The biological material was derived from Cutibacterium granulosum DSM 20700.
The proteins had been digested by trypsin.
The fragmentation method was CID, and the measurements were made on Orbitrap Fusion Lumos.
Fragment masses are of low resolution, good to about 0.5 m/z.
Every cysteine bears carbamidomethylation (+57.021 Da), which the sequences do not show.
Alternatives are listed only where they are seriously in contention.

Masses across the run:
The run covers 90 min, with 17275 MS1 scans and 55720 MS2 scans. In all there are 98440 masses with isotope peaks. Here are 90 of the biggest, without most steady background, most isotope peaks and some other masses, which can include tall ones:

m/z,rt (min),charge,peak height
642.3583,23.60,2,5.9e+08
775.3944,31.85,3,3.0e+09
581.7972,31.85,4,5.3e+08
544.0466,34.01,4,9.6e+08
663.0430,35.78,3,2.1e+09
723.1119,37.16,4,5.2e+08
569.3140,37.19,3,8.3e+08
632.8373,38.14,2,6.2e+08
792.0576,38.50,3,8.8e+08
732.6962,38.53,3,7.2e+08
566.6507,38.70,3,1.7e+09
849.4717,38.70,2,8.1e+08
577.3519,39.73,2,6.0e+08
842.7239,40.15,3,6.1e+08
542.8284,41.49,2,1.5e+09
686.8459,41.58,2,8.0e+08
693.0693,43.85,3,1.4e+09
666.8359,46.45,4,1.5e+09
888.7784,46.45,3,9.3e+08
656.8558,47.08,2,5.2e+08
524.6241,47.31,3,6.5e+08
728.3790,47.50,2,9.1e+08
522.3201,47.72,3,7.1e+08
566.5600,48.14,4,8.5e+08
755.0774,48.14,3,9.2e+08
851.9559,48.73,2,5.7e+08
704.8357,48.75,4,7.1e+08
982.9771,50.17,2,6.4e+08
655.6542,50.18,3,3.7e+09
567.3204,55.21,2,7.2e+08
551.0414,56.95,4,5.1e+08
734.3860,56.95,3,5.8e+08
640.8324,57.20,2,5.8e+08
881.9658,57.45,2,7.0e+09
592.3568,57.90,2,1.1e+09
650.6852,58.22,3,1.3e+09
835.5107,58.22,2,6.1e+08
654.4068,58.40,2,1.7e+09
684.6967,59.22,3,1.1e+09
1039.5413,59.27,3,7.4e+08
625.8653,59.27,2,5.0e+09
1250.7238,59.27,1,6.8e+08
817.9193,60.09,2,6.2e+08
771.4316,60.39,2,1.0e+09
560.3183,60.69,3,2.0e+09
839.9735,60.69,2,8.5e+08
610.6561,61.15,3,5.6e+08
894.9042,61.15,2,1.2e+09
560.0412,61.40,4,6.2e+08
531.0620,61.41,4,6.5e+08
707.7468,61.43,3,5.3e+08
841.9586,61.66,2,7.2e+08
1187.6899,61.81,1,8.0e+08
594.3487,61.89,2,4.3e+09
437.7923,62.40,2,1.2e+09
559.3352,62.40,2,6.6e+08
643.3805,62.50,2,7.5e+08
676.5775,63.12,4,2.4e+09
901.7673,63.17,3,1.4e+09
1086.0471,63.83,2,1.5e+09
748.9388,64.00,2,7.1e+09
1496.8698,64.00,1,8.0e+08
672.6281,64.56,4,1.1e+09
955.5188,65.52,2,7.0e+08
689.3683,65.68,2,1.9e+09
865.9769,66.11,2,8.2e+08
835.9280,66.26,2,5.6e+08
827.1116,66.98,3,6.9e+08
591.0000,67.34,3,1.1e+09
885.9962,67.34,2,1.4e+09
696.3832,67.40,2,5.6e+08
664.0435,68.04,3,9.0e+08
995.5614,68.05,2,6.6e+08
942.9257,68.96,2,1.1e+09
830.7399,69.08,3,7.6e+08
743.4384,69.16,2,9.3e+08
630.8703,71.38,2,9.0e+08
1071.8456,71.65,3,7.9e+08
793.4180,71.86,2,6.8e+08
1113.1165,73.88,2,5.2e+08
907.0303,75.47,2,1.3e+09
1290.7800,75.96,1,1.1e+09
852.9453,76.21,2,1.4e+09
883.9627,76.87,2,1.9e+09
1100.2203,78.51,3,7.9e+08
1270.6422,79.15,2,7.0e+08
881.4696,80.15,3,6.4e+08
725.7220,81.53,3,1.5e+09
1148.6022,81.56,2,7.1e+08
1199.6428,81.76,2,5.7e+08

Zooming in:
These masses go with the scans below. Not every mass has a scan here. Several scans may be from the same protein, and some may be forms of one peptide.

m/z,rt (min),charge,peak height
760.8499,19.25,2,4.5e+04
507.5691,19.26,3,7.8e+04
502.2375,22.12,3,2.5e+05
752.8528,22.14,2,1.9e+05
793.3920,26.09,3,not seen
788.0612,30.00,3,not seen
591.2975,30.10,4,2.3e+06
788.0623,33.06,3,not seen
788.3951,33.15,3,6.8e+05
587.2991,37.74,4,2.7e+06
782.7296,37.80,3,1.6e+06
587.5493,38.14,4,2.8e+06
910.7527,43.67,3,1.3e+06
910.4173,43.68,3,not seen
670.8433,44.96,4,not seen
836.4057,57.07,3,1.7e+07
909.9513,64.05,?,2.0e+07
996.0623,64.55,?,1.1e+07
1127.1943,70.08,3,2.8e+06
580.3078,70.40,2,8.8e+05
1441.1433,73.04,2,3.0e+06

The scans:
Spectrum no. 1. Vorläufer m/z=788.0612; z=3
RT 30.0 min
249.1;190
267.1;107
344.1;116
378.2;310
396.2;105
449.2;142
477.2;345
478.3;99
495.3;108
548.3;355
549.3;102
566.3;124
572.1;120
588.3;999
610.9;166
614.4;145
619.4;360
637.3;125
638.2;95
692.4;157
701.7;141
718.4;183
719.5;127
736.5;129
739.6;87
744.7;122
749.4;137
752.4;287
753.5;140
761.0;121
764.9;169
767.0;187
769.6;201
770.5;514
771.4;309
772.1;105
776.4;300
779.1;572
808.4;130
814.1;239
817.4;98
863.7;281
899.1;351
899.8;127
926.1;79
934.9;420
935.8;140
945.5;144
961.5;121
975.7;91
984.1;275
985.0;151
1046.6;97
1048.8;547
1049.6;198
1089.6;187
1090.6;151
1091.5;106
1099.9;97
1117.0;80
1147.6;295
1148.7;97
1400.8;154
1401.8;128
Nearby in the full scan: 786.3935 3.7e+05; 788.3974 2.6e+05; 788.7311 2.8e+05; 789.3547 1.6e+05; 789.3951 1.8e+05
Call: EHEVAAVVSTHIGAGM[+15.9949]QHTIMK
Reliability: 0.80
Also possible: EHEVAAVVSTHIGAGMQHTIM[+15.9949]K, 0.10
Same sequence; the site is what is uncertain.
Protein: Dinitrogenase iron-molybdenum cofactor (H641_00829, U1FGH8)
Fragment ions, taking the likeliest candidate:
ion	m/z
b2-H2O+	249.1
b2+	267.1
b3-H2O+	378.2
b3+	396.2
b4-H2O+	477.2
b4-H2O+ isotope	478.3
b4+	495.3
b5-H2O+	548.3
b5-H2O+ isotope	549.3
b5+	566.3
b6-H2O+	619.4
b6+ or b12++	637.3
b14-H2O++	692.4
b14++	701.7
b7-H2O+	718.4
b7+	736.5
y15++	814.1
b8-H2O+	817.4
y16++	863.7
y17++	899.1
y18++	934.9
y8+	961.5
y19++	984.1
y20++	1048.8
y10+	1089.6
y10+ isotope	1090.6
y21++	1117.0

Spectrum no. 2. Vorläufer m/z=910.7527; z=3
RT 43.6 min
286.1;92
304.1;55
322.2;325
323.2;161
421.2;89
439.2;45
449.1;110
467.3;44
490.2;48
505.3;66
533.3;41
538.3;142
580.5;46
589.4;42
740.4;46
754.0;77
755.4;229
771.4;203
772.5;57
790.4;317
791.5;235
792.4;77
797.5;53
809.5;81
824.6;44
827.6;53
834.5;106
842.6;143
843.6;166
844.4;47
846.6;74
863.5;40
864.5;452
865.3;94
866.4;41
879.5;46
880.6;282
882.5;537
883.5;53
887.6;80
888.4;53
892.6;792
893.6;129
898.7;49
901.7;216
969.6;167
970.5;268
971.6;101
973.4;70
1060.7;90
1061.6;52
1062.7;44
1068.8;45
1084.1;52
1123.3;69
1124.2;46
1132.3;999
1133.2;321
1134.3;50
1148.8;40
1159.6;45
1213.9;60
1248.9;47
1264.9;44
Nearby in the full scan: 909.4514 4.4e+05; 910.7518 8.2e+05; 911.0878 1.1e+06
Call: SDTYPYN[+0.9840]DIRTDEVSMAHEATVSK
Reliability: 0.40
Also possible: SDTYPYNDIRTDEVSMAHEATVSK isolated at M+1, 0.40
Deamidation and a 13C precursor both add about 1 Da.
Protein: Fe-S cluster assembly protein SufB (L860_05210, A0A9X5R1B2), if the peptide is right
Fragment ions, taking the likeliest candidate:
ion	m/z
b3-H2O+	286.1
b3+	304.1
b4-H2O+	449.1
b4+	467.3
y5+	505.3
y11++	580.5
y20+++	755.4
y7+	771.4
y7+ isotope	772.5
y8+	842.6
y22+++	843.6
b15++	879.5
y16++	887.6
y9+	973.4
y10+	1060.7
y10+ isotope	1061.6
y19++	1084.1
y20++	1132.3
y11+	1159.6
y22++	1264.9

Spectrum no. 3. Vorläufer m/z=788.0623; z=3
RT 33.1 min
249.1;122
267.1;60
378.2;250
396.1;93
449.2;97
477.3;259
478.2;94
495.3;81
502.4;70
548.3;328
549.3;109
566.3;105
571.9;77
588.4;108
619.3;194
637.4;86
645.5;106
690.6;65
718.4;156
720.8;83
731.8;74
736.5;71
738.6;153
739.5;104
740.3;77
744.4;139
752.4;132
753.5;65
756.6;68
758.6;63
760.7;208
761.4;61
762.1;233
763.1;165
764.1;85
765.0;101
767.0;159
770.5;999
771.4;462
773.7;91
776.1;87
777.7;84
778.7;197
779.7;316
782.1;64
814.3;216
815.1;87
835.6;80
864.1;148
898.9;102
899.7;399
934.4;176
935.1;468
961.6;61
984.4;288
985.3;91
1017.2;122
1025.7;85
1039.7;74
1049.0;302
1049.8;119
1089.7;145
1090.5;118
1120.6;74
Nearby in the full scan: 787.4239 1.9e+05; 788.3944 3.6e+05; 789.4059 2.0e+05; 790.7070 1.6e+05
Call: EHEVAAVVSTHIGAGMQHTIM[+15.9949]K
Reliability: 0.70
Also possible: EHEVAAVVSTHIGAGM[+15.9949]QHTIMK, 0.25
Same sequence; the site is what is uncertain.
Protein: Dinitrogenase iron-molybdenum cofactor (H641_00829, U1FGH8)
Fragment ions, taking the likeliest candidate:
ion	m/z
b2-H2O+	249.1
b2+	267.1
b3-H2O+	378.2
b3+	396.1
b4-H2O+	477.3
b4-H2O+ isotope	478.2
b4+	495.3
b5-H2O+	548.3
b5-H2O+ isotope	549.3
b5+	566.3
b11-H2O++	571.9
b6-H2O+ or b18+++	619.3
b6+ or b12++	637.4
y5+	645.5
b20+++	690.6
b7-H2O+	718.4
y13++ or b15-H2O++	720.8
b7+	736.5
precursor-H2O+++	782.1
y15++	814.3
b8+	835.6
y17++	898.9
y18++	934.4
y8+	961.6
y19++	984.4
y20-H2O++	1039.7
y20++	1049.0
y10+	1089.7
y10+ isotope	1090.5

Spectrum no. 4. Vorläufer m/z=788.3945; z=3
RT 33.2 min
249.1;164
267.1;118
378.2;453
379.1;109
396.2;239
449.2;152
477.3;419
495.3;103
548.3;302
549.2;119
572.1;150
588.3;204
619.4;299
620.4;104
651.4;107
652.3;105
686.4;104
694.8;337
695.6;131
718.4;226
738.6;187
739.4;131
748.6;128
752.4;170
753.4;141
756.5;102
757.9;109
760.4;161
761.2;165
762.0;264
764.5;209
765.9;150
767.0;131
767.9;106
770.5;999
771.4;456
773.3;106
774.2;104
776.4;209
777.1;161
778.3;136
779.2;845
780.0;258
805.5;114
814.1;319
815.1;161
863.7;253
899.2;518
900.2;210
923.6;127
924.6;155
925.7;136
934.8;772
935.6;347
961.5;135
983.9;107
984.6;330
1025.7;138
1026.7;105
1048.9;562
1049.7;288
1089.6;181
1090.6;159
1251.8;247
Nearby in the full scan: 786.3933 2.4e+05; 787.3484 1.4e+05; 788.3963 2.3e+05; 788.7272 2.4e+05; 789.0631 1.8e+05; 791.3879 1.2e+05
Call: EHEVAAVVSTHIGAGMQHTIM[+15.9949]K isolated at M+1
Reliability: 0.60
Also possible: EHEVAAVVSTHIGAGM[+15.9949]QHTIMK isolated at M+1, 0.30
Same sequence; the site is what is uncertain.
Protein: Dinitrogenase iron-molybdenum cofactor (H641_00829, U1FGH8)
Fragment ions, taking the likeliest candidate:
ion	m/z
b2-H2O+	249.1
b2+	267.1
b3-H2O+	378.2
b3-H2O+ isotope	379.1
b3+	396.2
b4-H2O+	477.3
b4+	495.3
b5-H2O+	548.3
b5-H2O+ isotope	549.2
b6-H2O+ or b18+++	619.4
b7-H2O+	718.4
y14++	764.5
y6+	773.3
y15++	814.1
y16++	863.7
y17++	899.2
y18++	934.8
y8+	961.5
y19++	983.9
y20++	1048.9
y10+	1089.6
y10+ isotope	1090.6

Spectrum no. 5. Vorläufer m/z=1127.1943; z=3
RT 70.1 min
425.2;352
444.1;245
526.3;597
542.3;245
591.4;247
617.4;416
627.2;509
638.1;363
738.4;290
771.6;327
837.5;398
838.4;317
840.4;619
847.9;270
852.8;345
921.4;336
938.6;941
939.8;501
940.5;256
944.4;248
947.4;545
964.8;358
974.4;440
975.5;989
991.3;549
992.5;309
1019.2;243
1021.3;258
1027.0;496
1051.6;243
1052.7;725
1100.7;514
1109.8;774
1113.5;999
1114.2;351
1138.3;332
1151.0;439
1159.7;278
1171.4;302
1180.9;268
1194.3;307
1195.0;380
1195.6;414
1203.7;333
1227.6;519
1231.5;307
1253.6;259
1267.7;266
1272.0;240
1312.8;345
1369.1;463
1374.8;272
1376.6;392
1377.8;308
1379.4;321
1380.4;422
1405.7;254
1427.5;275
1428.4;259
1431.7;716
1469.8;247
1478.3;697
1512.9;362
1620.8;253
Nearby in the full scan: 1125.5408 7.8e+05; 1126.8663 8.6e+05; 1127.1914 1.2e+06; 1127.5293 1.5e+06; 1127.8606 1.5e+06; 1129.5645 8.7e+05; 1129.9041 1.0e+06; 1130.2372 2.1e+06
Call: no confident match

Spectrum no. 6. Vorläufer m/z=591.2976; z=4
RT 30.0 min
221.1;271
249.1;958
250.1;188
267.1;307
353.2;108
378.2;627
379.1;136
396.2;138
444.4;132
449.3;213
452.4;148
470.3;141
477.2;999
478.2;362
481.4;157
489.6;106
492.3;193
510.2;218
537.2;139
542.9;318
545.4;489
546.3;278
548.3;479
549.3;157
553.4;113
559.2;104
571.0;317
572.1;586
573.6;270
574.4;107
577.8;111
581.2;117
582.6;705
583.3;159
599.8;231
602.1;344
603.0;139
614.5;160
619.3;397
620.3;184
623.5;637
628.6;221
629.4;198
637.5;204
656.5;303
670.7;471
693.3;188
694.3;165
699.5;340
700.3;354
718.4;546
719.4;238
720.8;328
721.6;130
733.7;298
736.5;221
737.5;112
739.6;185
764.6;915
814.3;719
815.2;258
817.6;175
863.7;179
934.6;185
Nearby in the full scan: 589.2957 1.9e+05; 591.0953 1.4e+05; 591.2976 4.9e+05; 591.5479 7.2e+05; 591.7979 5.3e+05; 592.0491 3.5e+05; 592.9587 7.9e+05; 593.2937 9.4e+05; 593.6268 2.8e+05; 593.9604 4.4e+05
Call: EHEVAAVVSTHIGAGM[+15.9949]QHTIMK
Reliability: 0.95
Protein: Dinitrogenase iron-molybdenum cofactor (H641_00829, U1FGH8)
Fragment ions:
ion	m/z
b2-H2O+	249.1
b2+	267.1
b3-H2O+	378.2
b3-H2O+ isotope	379.1
b3+	396.2
b4-H2O+	477.2
b4-H2O+ isotope	478.2
y4+	492.3
y14+++	510.2
y10++	545.4
b5-H2O+	548.3
b5-H2O+ isotope	549.3
b11++	581.2
y17+++	599.8
y11++	602.1
y18+++	623.5
y19+++	656.5
y12++	670.7
y20+++	699.5
b7-H2O+	718.4
b7-H2O+ isotope	719.4
y13++	720.8
b7+	736.5
b7+ isotope	737.5
y14++	764.6
y15++	814.3
y16++	863.7
y18++	934.6

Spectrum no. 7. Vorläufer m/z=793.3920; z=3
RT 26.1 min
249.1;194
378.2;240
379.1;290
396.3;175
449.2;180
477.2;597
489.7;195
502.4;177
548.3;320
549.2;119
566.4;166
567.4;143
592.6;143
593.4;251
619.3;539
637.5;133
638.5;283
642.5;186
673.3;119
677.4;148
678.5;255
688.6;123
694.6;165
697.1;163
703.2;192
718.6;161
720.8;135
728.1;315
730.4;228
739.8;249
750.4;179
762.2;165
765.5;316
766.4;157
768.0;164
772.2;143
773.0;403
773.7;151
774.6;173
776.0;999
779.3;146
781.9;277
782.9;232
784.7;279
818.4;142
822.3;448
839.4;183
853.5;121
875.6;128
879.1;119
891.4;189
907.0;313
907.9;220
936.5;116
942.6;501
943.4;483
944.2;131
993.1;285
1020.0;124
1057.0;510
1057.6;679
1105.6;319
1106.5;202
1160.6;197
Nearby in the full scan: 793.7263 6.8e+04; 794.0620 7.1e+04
Relative to scan 6, this peptide measures about 15.99 Da heavier. Shared peaks include scan 6's b3+. Moved by the same mass, divided by the ion's charge: that scan's y12++ to 678.5, y15++ to 822.3, y18++ to 942.6.
Call: EHEVAAVVSTHIGAGM[+15.9949]QHTIM[+15.9949]K
Reliability: 0.99
Protein: Dinitrogenase iron-molybdenum cofactor (H641_00829, U1FGH8)
Fragment ions:
ion	m/z
b2-H2O+	249.1
b3-H2O+	378.2
b3+	396.3
b4-H2O+	477.2
y15+++ or b5-H2O+	548.3
b5+	566.4
b6-H2O+	619.3
b12++	637.5
y12++	678.5
b15++	730.4
y15++	822.3
y17++	907.0
y18++	942.6
y20++	1057.0
y10+	1105.6
y10+ isotope	1106.5
b11+	1160.6

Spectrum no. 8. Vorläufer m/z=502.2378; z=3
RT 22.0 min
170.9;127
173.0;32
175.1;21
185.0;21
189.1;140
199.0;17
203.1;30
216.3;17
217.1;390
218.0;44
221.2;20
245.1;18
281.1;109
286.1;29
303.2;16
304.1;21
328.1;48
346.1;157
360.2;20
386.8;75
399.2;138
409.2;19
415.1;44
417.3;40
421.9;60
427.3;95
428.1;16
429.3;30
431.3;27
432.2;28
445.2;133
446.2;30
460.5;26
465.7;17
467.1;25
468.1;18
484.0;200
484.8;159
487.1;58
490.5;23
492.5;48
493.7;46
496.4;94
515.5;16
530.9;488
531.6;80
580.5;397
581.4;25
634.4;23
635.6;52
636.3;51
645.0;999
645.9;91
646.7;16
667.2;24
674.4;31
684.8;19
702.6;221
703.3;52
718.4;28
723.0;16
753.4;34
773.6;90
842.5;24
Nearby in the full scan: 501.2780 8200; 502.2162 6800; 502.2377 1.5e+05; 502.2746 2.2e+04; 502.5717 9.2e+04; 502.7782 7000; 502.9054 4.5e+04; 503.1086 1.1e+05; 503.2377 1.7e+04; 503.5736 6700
Call: TDEVSMAHEATVSK
Reliability: 0.99
Protein: Fe-S cluster assembly protein SufB (L860_05210, A0A9X5R1B2)
Fragment ions:
ion	m/z
a2+	189.1
b2+	217.1
b3-H2O+	328.1
b3+	346.1
y8++	421.9
b4-H2O+ or b8-H2O++	427.3
b4+	445.2
b4+ isotope	446.2
precursor-H2O+++	496.4
y10++	530.9
y11++	580.5
y6+	634.4
y12++	645.0
y13++	702.6
y8+	842.5

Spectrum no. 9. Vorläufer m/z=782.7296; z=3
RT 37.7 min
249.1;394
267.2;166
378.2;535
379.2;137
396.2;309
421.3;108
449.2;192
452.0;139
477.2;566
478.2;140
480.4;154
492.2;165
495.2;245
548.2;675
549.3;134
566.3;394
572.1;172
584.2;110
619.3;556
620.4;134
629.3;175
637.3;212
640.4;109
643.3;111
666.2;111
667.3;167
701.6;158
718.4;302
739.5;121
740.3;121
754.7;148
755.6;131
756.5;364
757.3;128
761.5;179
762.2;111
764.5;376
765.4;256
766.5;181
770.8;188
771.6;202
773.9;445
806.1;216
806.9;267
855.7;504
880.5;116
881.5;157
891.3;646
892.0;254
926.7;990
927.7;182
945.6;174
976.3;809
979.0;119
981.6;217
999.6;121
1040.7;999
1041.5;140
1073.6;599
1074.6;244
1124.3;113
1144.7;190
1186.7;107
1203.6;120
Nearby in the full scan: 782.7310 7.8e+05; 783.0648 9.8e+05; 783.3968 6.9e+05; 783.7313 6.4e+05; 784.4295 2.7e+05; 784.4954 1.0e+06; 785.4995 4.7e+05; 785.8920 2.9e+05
Against scan 6, this peptide measures about 15.99 Da lighter. The peaks in common include that scan's b2+, b3+ and y4+. Shifted by that mass, divided by the ion's charge: scan 6's y14++ to 756.5, y15++ to 806.1, y16++ to 855.7, y18++ to 926.7.
Call: EHEVAAVVSTHIGAGMQHTIMK
Reliability: 0.99
Protein: Dinitrogenase iron-molybdenum cofactor (H641_00829, U1FGH8)
Fragment ions:
ion	m/z
b2-H2O+	249.1
b2+	267.2
b3-H2O+	378.2
b3-H2O+ isotope	379.2
b3+	396.2
b4-H2O+	477.2
b4-H2O+ isotope	478.2
y4+	492.2
b4+	495.2
b5-H2O+	548.2
b5-H2O+ isotope	549.3
b5+	566.3
b6-H2O+ or b18+++	619.3
y5+	629.3
b6+ or b12++	637.3
b14++	701.6
b7-H2O+	718.4
y14++	756.5
y15++	806.1
y16++	855.7
y17++	891.3
y18++	926.7
y8+	945.6
y19++	976.3
y20++	1040.7
y10+	1073.6
y10+ isotope	1074.6
y11+	1186.7

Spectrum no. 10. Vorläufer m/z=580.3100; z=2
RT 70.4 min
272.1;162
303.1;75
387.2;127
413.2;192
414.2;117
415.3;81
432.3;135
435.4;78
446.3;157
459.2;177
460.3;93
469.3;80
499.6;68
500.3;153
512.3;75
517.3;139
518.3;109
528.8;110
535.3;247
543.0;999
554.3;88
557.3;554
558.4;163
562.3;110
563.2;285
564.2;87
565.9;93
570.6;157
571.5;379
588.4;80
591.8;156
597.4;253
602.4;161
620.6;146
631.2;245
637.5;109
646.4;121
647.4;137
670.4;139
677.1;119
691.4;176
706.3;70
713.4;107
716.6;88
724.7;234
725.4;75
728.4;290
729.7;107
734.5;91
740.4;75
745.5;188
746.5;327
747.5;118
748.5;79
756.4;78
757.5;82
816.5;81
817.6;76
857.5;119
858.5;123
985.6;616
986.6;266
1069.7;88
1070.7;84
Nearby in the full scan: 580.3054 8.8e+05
Call: LIEIQMEGAVG
Reliability: 0.90
Protein: Fe-S cluster assembly protein SufB (L860_05210, A0A9X5R1B2)
Fragment ions:
ion	m/z
y4+	303.1
y5+	432.3
b4+	469.3
y6+	563.2
y6+ isotope	564.2
precursor-H2O++	571.5
b5+	597.4
y7+	691.4
b6+	728.4
b7+	857.5
b9+	985.6
b9+ isotope	986.6

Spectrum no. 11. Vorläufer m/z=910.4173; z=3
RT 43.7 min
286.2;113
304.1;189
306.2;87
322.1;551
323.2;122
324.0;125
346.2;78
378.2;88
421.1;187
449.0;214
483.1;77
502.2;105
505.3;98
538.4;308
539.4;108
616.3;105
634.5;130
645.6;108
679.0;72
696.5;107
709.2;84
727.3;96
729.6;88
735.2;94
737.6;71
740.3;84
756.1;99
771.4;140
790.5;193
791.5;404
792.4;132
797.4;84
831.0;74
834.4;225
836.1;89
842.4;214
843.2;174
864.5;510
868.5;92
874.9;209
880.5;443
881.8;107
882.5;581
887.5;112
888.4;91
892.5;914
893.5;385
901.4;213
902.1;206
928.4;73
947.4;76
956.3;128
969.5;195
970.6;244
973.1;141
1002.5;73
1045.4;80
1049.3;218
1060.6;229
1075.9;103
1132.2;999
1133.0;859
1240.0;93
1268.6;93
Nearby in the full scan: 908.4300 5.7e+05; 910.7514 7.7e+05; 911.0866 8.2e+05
Call: SDTYPYNDIRTDEVSMAHEATVSK
Reliability: 0.90
Protein: Fe-S cluster assembly protein SufB (L860_05210, A0A9X5R1B2)
Fragment ions:
ion	m/z
b3-H2O+	286.2
b3+	304.1
y5+	505.3
y6-H2O+	616.3
y6+	634.5
b6-H2O+	709.2
b6+	727.3
y7+	771.4
y15++	831.0
y8+	842.4
y16++	887.5
a8+	928.4
b8+	956.3
y18++	1002.5
y10+	1060.6
y20++	1132.2

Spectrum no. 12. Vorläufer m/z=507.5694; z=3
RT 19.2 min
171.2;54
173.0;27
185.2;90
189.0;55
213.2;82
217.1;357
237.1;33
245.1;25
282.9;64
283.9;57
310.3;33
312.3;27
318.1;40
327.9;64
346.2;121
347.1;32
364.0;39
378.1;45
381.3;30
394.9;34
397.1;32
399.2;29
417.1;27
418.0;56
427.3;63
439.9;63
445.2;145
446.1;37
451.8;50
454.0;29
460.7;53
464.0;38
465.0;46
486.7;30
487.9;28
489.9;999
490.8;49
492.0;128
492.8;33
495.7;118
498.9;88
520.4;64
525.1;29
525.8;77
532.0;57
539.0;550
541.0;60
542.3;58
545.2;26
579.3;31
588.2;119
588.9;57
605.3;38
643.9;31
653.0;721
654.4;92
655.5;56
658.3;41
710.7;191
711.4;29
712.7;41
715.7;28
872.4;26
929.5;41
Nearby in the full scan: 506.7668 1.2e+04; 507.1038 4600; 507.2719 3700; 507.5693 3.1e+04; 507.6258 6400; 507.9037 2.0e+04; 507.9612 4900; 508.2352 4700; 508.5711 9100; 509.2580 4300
Compared with scan 8, this peptide measures about 15.99 Da heavier. Recurring here: scan 8's b2+, b3+ and b4+. Shifted by that mass, divided by the ion's charge: that scan's y10++ to 539.0, y11++ to 588.2, y12++ to 653.0, y13++ to 710.7.
Call: TDEVSM[+15.9949]AHEATVSK
Reliability: 0.99
Protein: Fe-S cluster assembly protein SufB (L860_05210, A0A9X5R1B2)
Fragment ions:
ion	m/z
b2+	217.1
b3+	346.2
b4+	445.2
b4+ isotope	446.1
y9++	495.7
y10++	539.0
y11++	588.2
y12++	653.0
y13++	710.7

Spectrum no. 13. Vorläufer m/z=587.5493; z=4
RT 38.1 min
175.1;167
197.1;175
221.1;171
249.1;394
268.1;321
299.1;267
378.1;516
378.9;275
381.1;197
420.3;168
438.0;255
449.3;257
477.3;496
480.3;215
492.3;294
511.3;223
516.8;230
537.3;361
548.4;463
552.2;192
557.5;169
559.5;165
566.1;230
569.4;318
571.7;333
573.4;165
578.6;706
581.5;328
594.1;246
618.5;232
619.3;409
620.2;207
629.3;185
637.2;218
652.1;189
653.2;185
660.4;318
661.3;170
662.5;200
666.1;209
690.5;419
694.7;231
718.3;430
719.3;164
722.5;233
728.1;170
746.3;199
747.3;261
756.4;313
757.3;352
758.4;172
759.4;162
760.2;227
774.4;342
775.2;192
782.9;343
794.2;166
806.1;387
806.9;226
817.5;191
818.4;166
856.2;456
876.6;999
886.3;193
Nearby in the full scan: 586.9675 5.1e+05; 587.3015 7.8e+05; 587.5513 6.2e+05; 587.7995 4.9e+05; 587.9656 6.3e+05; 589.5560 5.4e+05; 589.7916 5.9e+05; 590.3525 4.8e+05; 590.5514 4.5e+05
Call: EHEVAAVVSTHIGAGMQHTIMK isolated at M+1
Reliability: 0.99
Protein: Dinitrogenase iron-molybdenum cofactor (H641_00829, U1FGH8)
Fragment ions:
ion	m/z
b2-H2O+	249.1
b3-H2O+	378.1
b4-H2O+	477.3
y4+	492.3
b5+	566.1
y11++	594.1
b18+++ or b6-H2O+	619.3
y5+	629.3
b6+ or b12++	637.2
y12++	662.5
b13++	666.1
b20+++	690.5
b7-H2O+	718.3
b7-H2O+ isotope	719.3
y14++	756.4
y6+	757.3
y6+ isotope	758.4
y15++	806.1

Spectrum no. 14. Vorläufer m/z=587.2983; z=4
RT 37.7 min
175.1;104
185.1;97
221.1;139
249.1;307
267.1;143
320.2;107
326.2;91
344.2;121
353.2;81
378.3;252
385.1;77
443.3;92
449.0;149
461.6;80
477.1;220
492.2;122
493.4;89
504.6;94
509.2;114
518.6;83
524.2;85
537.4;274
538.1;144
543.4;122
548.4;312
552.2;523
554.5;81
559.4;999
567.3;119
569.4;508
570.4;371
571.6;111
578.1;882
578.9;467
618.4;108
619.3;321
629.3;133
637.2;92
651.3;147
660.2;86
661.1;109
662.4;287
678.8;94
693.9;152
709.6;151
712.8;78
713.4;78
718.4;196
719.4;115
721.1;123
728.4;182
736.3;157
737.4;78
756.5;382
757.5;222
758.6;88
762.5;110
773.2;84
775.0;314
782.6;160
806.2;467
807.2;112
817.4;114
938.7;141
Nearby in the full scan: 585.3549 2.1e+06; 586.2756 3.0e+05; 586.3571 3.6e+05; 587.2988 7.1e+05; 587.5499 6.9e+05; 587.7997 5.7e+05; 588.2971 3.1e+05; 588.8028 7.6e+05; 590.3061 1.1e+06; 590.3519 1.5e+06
The same neutral mass as scan 9, at another charge and at about the same time. The peaks in common include scan 9's b2+, y4+, y5+, y14++ and y15++.
Call: EHEVAAVVSTHIGAGMQHTIMK
Reliability: 0.99
Protein: Dinitrogenase iron-molybdenum cofactor (H641_00829, U1FGH8)
Fragment ions:
ion	m/z
b2-H2O+	249.1
b2+	267.1
b9++	461.6
b4-H2O+	477.1
y4+	492.2
y10++	537.4
b18+++ or b6-H2O+	619.3
y5+	629.3
b6+ or b12++	637.2
y19+++	651.3
y12++	662.4
y13++	712.8
b7-H2O+	718.4
b7-H2O+ isotope	719.4
b15-H2O++	721.1
b7+	736.3
b7+ isotope	737.4
y14++	756.5
y15++	806.2
b8-H2O+	817.4

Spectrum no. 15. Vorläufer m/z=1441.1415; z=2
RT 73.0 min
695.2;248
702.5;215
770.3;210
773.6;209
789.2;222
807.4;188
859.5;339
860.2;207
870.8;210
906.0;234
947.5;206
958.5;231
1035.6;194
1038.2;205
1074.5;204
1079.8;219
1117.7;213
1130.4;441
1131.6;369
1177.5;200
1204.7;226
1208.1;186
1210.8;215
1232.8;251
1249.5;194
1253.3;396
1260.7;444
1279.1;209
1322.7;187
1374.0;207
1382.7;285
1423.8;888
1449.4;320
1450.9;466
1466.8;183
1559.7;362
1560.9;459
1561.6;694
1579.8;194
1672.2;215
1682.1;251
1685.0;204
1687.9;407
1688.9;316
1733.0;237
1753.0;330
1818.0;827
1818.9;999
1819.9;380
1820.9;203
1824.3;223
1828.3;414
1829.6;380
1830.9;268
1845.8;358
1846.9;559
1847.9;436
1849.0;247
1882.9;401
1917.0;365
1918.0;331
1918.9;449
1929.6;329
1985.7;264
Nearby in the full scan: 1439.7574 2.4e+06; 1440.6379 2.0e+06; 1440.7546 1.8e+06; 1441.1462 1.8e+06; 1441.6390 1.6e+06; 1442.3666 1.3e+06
Call: not identified

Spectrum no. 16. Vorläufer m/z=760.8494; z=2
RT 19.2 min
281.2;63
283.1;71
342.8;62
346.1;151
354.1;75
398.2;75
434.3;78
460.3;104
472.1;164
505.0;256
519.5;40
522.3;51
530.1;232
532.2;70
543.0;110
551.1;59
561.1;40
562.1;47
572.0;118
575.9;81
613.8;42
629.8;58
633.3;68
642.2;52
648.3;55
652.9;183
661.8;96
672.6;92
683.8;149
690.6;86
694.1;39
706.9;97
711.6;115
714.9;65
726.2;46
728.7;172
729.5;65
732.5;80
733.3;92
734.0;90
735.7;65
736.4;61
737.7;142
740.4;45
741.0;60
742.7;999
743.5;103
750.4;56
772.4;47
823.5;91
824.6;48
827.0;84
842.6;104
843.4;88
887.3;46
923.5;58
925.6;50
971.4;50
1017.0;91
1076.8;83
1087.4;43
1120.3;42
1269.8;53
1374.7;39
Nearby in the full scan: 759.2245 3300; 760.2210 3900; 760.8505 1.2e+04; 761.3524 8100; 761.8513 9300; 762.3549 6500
Compared with scan 8, this peptide measures about 15.99 Da heavier. The peaks in common include that scan's b3+ and y8+. Shifted by that mass, divided by the ion's charge: scan 8's y12++ to 652.9.
Call: TDEVSM[+15.9949]AHEATVSK
Reliability: 0.99
Protein: Fe-S cluster assembly protein SufB (L860_05210, A0A9X5R1B2)
Fragment ions:
ion	m/z
b3+	346.1
y4+	434.3
y5+	505.0
b5+	532.2
y12++	652.9
b7+	750.4
y8+	842.6
b8+	887.3
y9-H2O+	971.4
b10+	1087.4
b13+	1374.7

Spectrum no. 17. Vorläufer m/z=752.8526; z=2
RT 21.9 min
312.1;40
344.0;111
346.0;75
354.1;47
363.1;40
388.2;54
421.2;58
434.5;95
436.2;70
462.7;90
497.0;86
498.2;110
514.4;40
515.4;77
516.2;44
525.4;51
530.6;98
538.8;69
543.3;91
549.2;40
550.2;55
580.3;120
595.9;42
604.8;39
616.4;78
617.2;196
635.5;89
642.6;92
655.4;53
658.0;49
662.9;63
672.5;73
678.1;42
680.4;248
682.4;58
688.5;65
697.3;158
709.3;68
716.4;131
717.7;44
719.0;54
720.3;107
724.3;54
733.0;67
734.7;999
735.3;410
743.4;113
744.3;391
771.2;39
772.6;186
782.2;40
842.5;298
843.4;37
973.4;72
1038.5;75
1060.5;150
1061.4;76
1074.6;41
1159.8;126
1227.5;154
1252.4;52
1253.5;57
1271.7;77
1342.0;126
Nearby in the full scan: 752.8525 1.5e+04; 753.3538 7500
Against scan 16, this peptide measures about 15.99 Da lighter. Recurring here: that scan's y4+ and y8+. Moved by the same mass: scan 16's b7+ to 734.7.
Call: TDEVSMAHEATVSK
Reliability: 0.99
Protein: Fe-S cluster assembly protein SufB (L860_05210, A0A9X5R1B2)
Fragment ions:
ion	m/z
y4+	434.5
b5-H2O+	514.4
y11++	580.3
y6-H2O+	616.4
a6+	635.5
b7-H2O+	716.4
b7+	734.7
precursor-H2O++	744.3
y8+	842.5
y8+ isotope	843.4
y10+	1060.5
y10+ isotope	1061.4
y11+	1159.8
b12+	1271.7

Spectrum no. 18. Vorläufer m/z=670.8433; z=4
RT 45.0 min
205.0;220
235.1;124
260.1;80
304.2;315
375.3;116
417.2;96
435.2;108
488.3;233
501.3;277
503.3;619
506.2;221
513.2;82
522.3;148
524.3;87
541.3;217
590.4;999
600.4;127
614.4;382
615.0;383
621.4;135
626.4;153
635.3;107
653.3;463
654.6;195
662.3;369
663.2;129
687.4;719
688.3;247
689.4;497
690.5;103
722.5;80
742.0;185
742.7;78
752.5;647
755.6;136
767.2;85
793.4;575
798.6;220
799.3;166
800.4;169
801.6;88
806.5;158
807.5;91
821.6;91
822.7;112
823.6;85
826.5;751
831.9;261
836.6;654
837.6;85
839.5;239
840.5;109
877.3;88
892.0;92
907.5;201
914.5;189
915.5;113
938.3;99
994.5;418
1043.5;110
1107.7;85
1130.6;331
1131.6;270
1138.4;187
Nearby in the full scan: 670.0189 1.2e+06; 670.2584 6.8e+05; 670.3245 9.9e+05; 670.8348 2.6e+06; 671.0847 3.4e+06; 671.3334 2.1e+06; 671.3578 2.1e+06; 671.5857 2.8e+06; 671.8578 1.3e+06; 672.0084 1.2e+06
Call: none found

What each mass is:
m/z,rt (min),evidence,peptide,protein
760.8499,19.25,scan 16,TDEVSM[+15.9949]AHEATVSK,Fe-S cluster assembly protein SufB (A0A9X5R1B2)
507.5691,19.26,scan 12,TDEVSM[+15.9949]AHEATVSK,Fe-S cluster assembly protein SufB (A0A9X5R1B2)
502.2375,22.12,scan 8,TDEVSMAHEATVSK,Fe-S cluster assembly protein SufB (A0A9X5R1B2)
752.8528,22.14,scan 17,TDEVSMAHEATVSK,Fe-S cluster assembly protein SufB (A0A9X5R1B2)
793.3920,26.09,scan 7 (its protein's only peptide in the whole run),EHEVAAVVSTHIGAGM[+15.9949]QHTIM[+15.9949]K,Dinitrogenase iron-molybdenum cofactor (U1FGH8) (rests on one peptide)
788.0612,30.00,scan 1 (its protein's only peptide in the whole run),EHEVAAVVSTHIGAGM[+15.9949]QHTIMK (site uncertain),Dinitrogenase iron-molybdenum cofactor (U1FGH8) (rests on one peptide)
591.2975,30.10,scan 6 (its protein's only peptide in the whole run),EHEVAAVVSTHIGAGM[+15.9949]QHTIMK,Dinitrogenase iron-molybdenum cofactor (U1FGH8) (rests on one peptide)
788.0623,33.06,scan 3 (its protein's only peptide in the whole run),EHEVAAVVSTHIGAGMQHTIM[+15.9949]K (site uncertain),Dinitrogenase iron-molybdenum cofactor (U1FGH8) (rests on one peptide)
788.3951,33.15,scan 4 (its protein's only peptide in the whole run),EHEVAAVVSTHIGAGMQHTIM[+15.9949]K isolated at M+1 (site uncertain),Dinitrogenase iron-molybdenum cofactor (U1FGH8) (rests on one peptide)
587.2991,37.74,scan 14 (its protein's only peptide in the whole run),EHEVAAVVSTHIGAGMQHTIMK,Dinitrogenase iron-molybdenum cofactor (U1FGH8) (rests on one peptide)
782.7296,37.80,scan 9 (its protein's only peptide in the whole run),EHEVAAVVSTHIGAGMQHTIMK,Dinitrogenase iron-molybdenum cofactor (U1FGH8) (rests on one peptide)
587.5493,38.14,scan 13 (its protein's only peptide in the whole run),EHEVAAVVSTHIGAGMQHTIMK isolated at M+1,Dinitrogenase iron-molybdenum cofactor (U1FGH8) (rests on one peptide)
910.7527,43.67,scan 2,SDTYPYN[+0.9840]DIRTDEVSMAHEATVSK (only a guess),"Fe-S cluster assembly protein SufB (A0A9X5R1B2), if the peptide is right"
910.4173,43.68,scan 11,SDTYPYNDIRTDEVSMAHEATVSK,Fe-S cluster assembly protein SufB (A0A9X5R1B2)
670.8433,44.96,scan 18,not assigned,-
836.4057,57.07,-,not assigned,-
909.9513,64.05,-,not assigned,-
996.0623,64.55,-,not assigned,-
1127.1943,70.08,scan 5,not assigned,-
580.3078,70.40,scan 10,LIEIQMEGAVG,Fe-S cluster assembly protein SufB (A0A9X5R1B2)
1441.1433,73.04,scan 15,not assigned,-

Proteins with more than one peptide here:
- Scans 8, 10, 11, 12, 16 and 17: 3 peptides of Fe-S cluster assembly protein SufB (L860_05210, A0A9X5R1B2). These scans cover residues 406-429 and 475-485 of its 485 residues. Scan 2 may belong here too.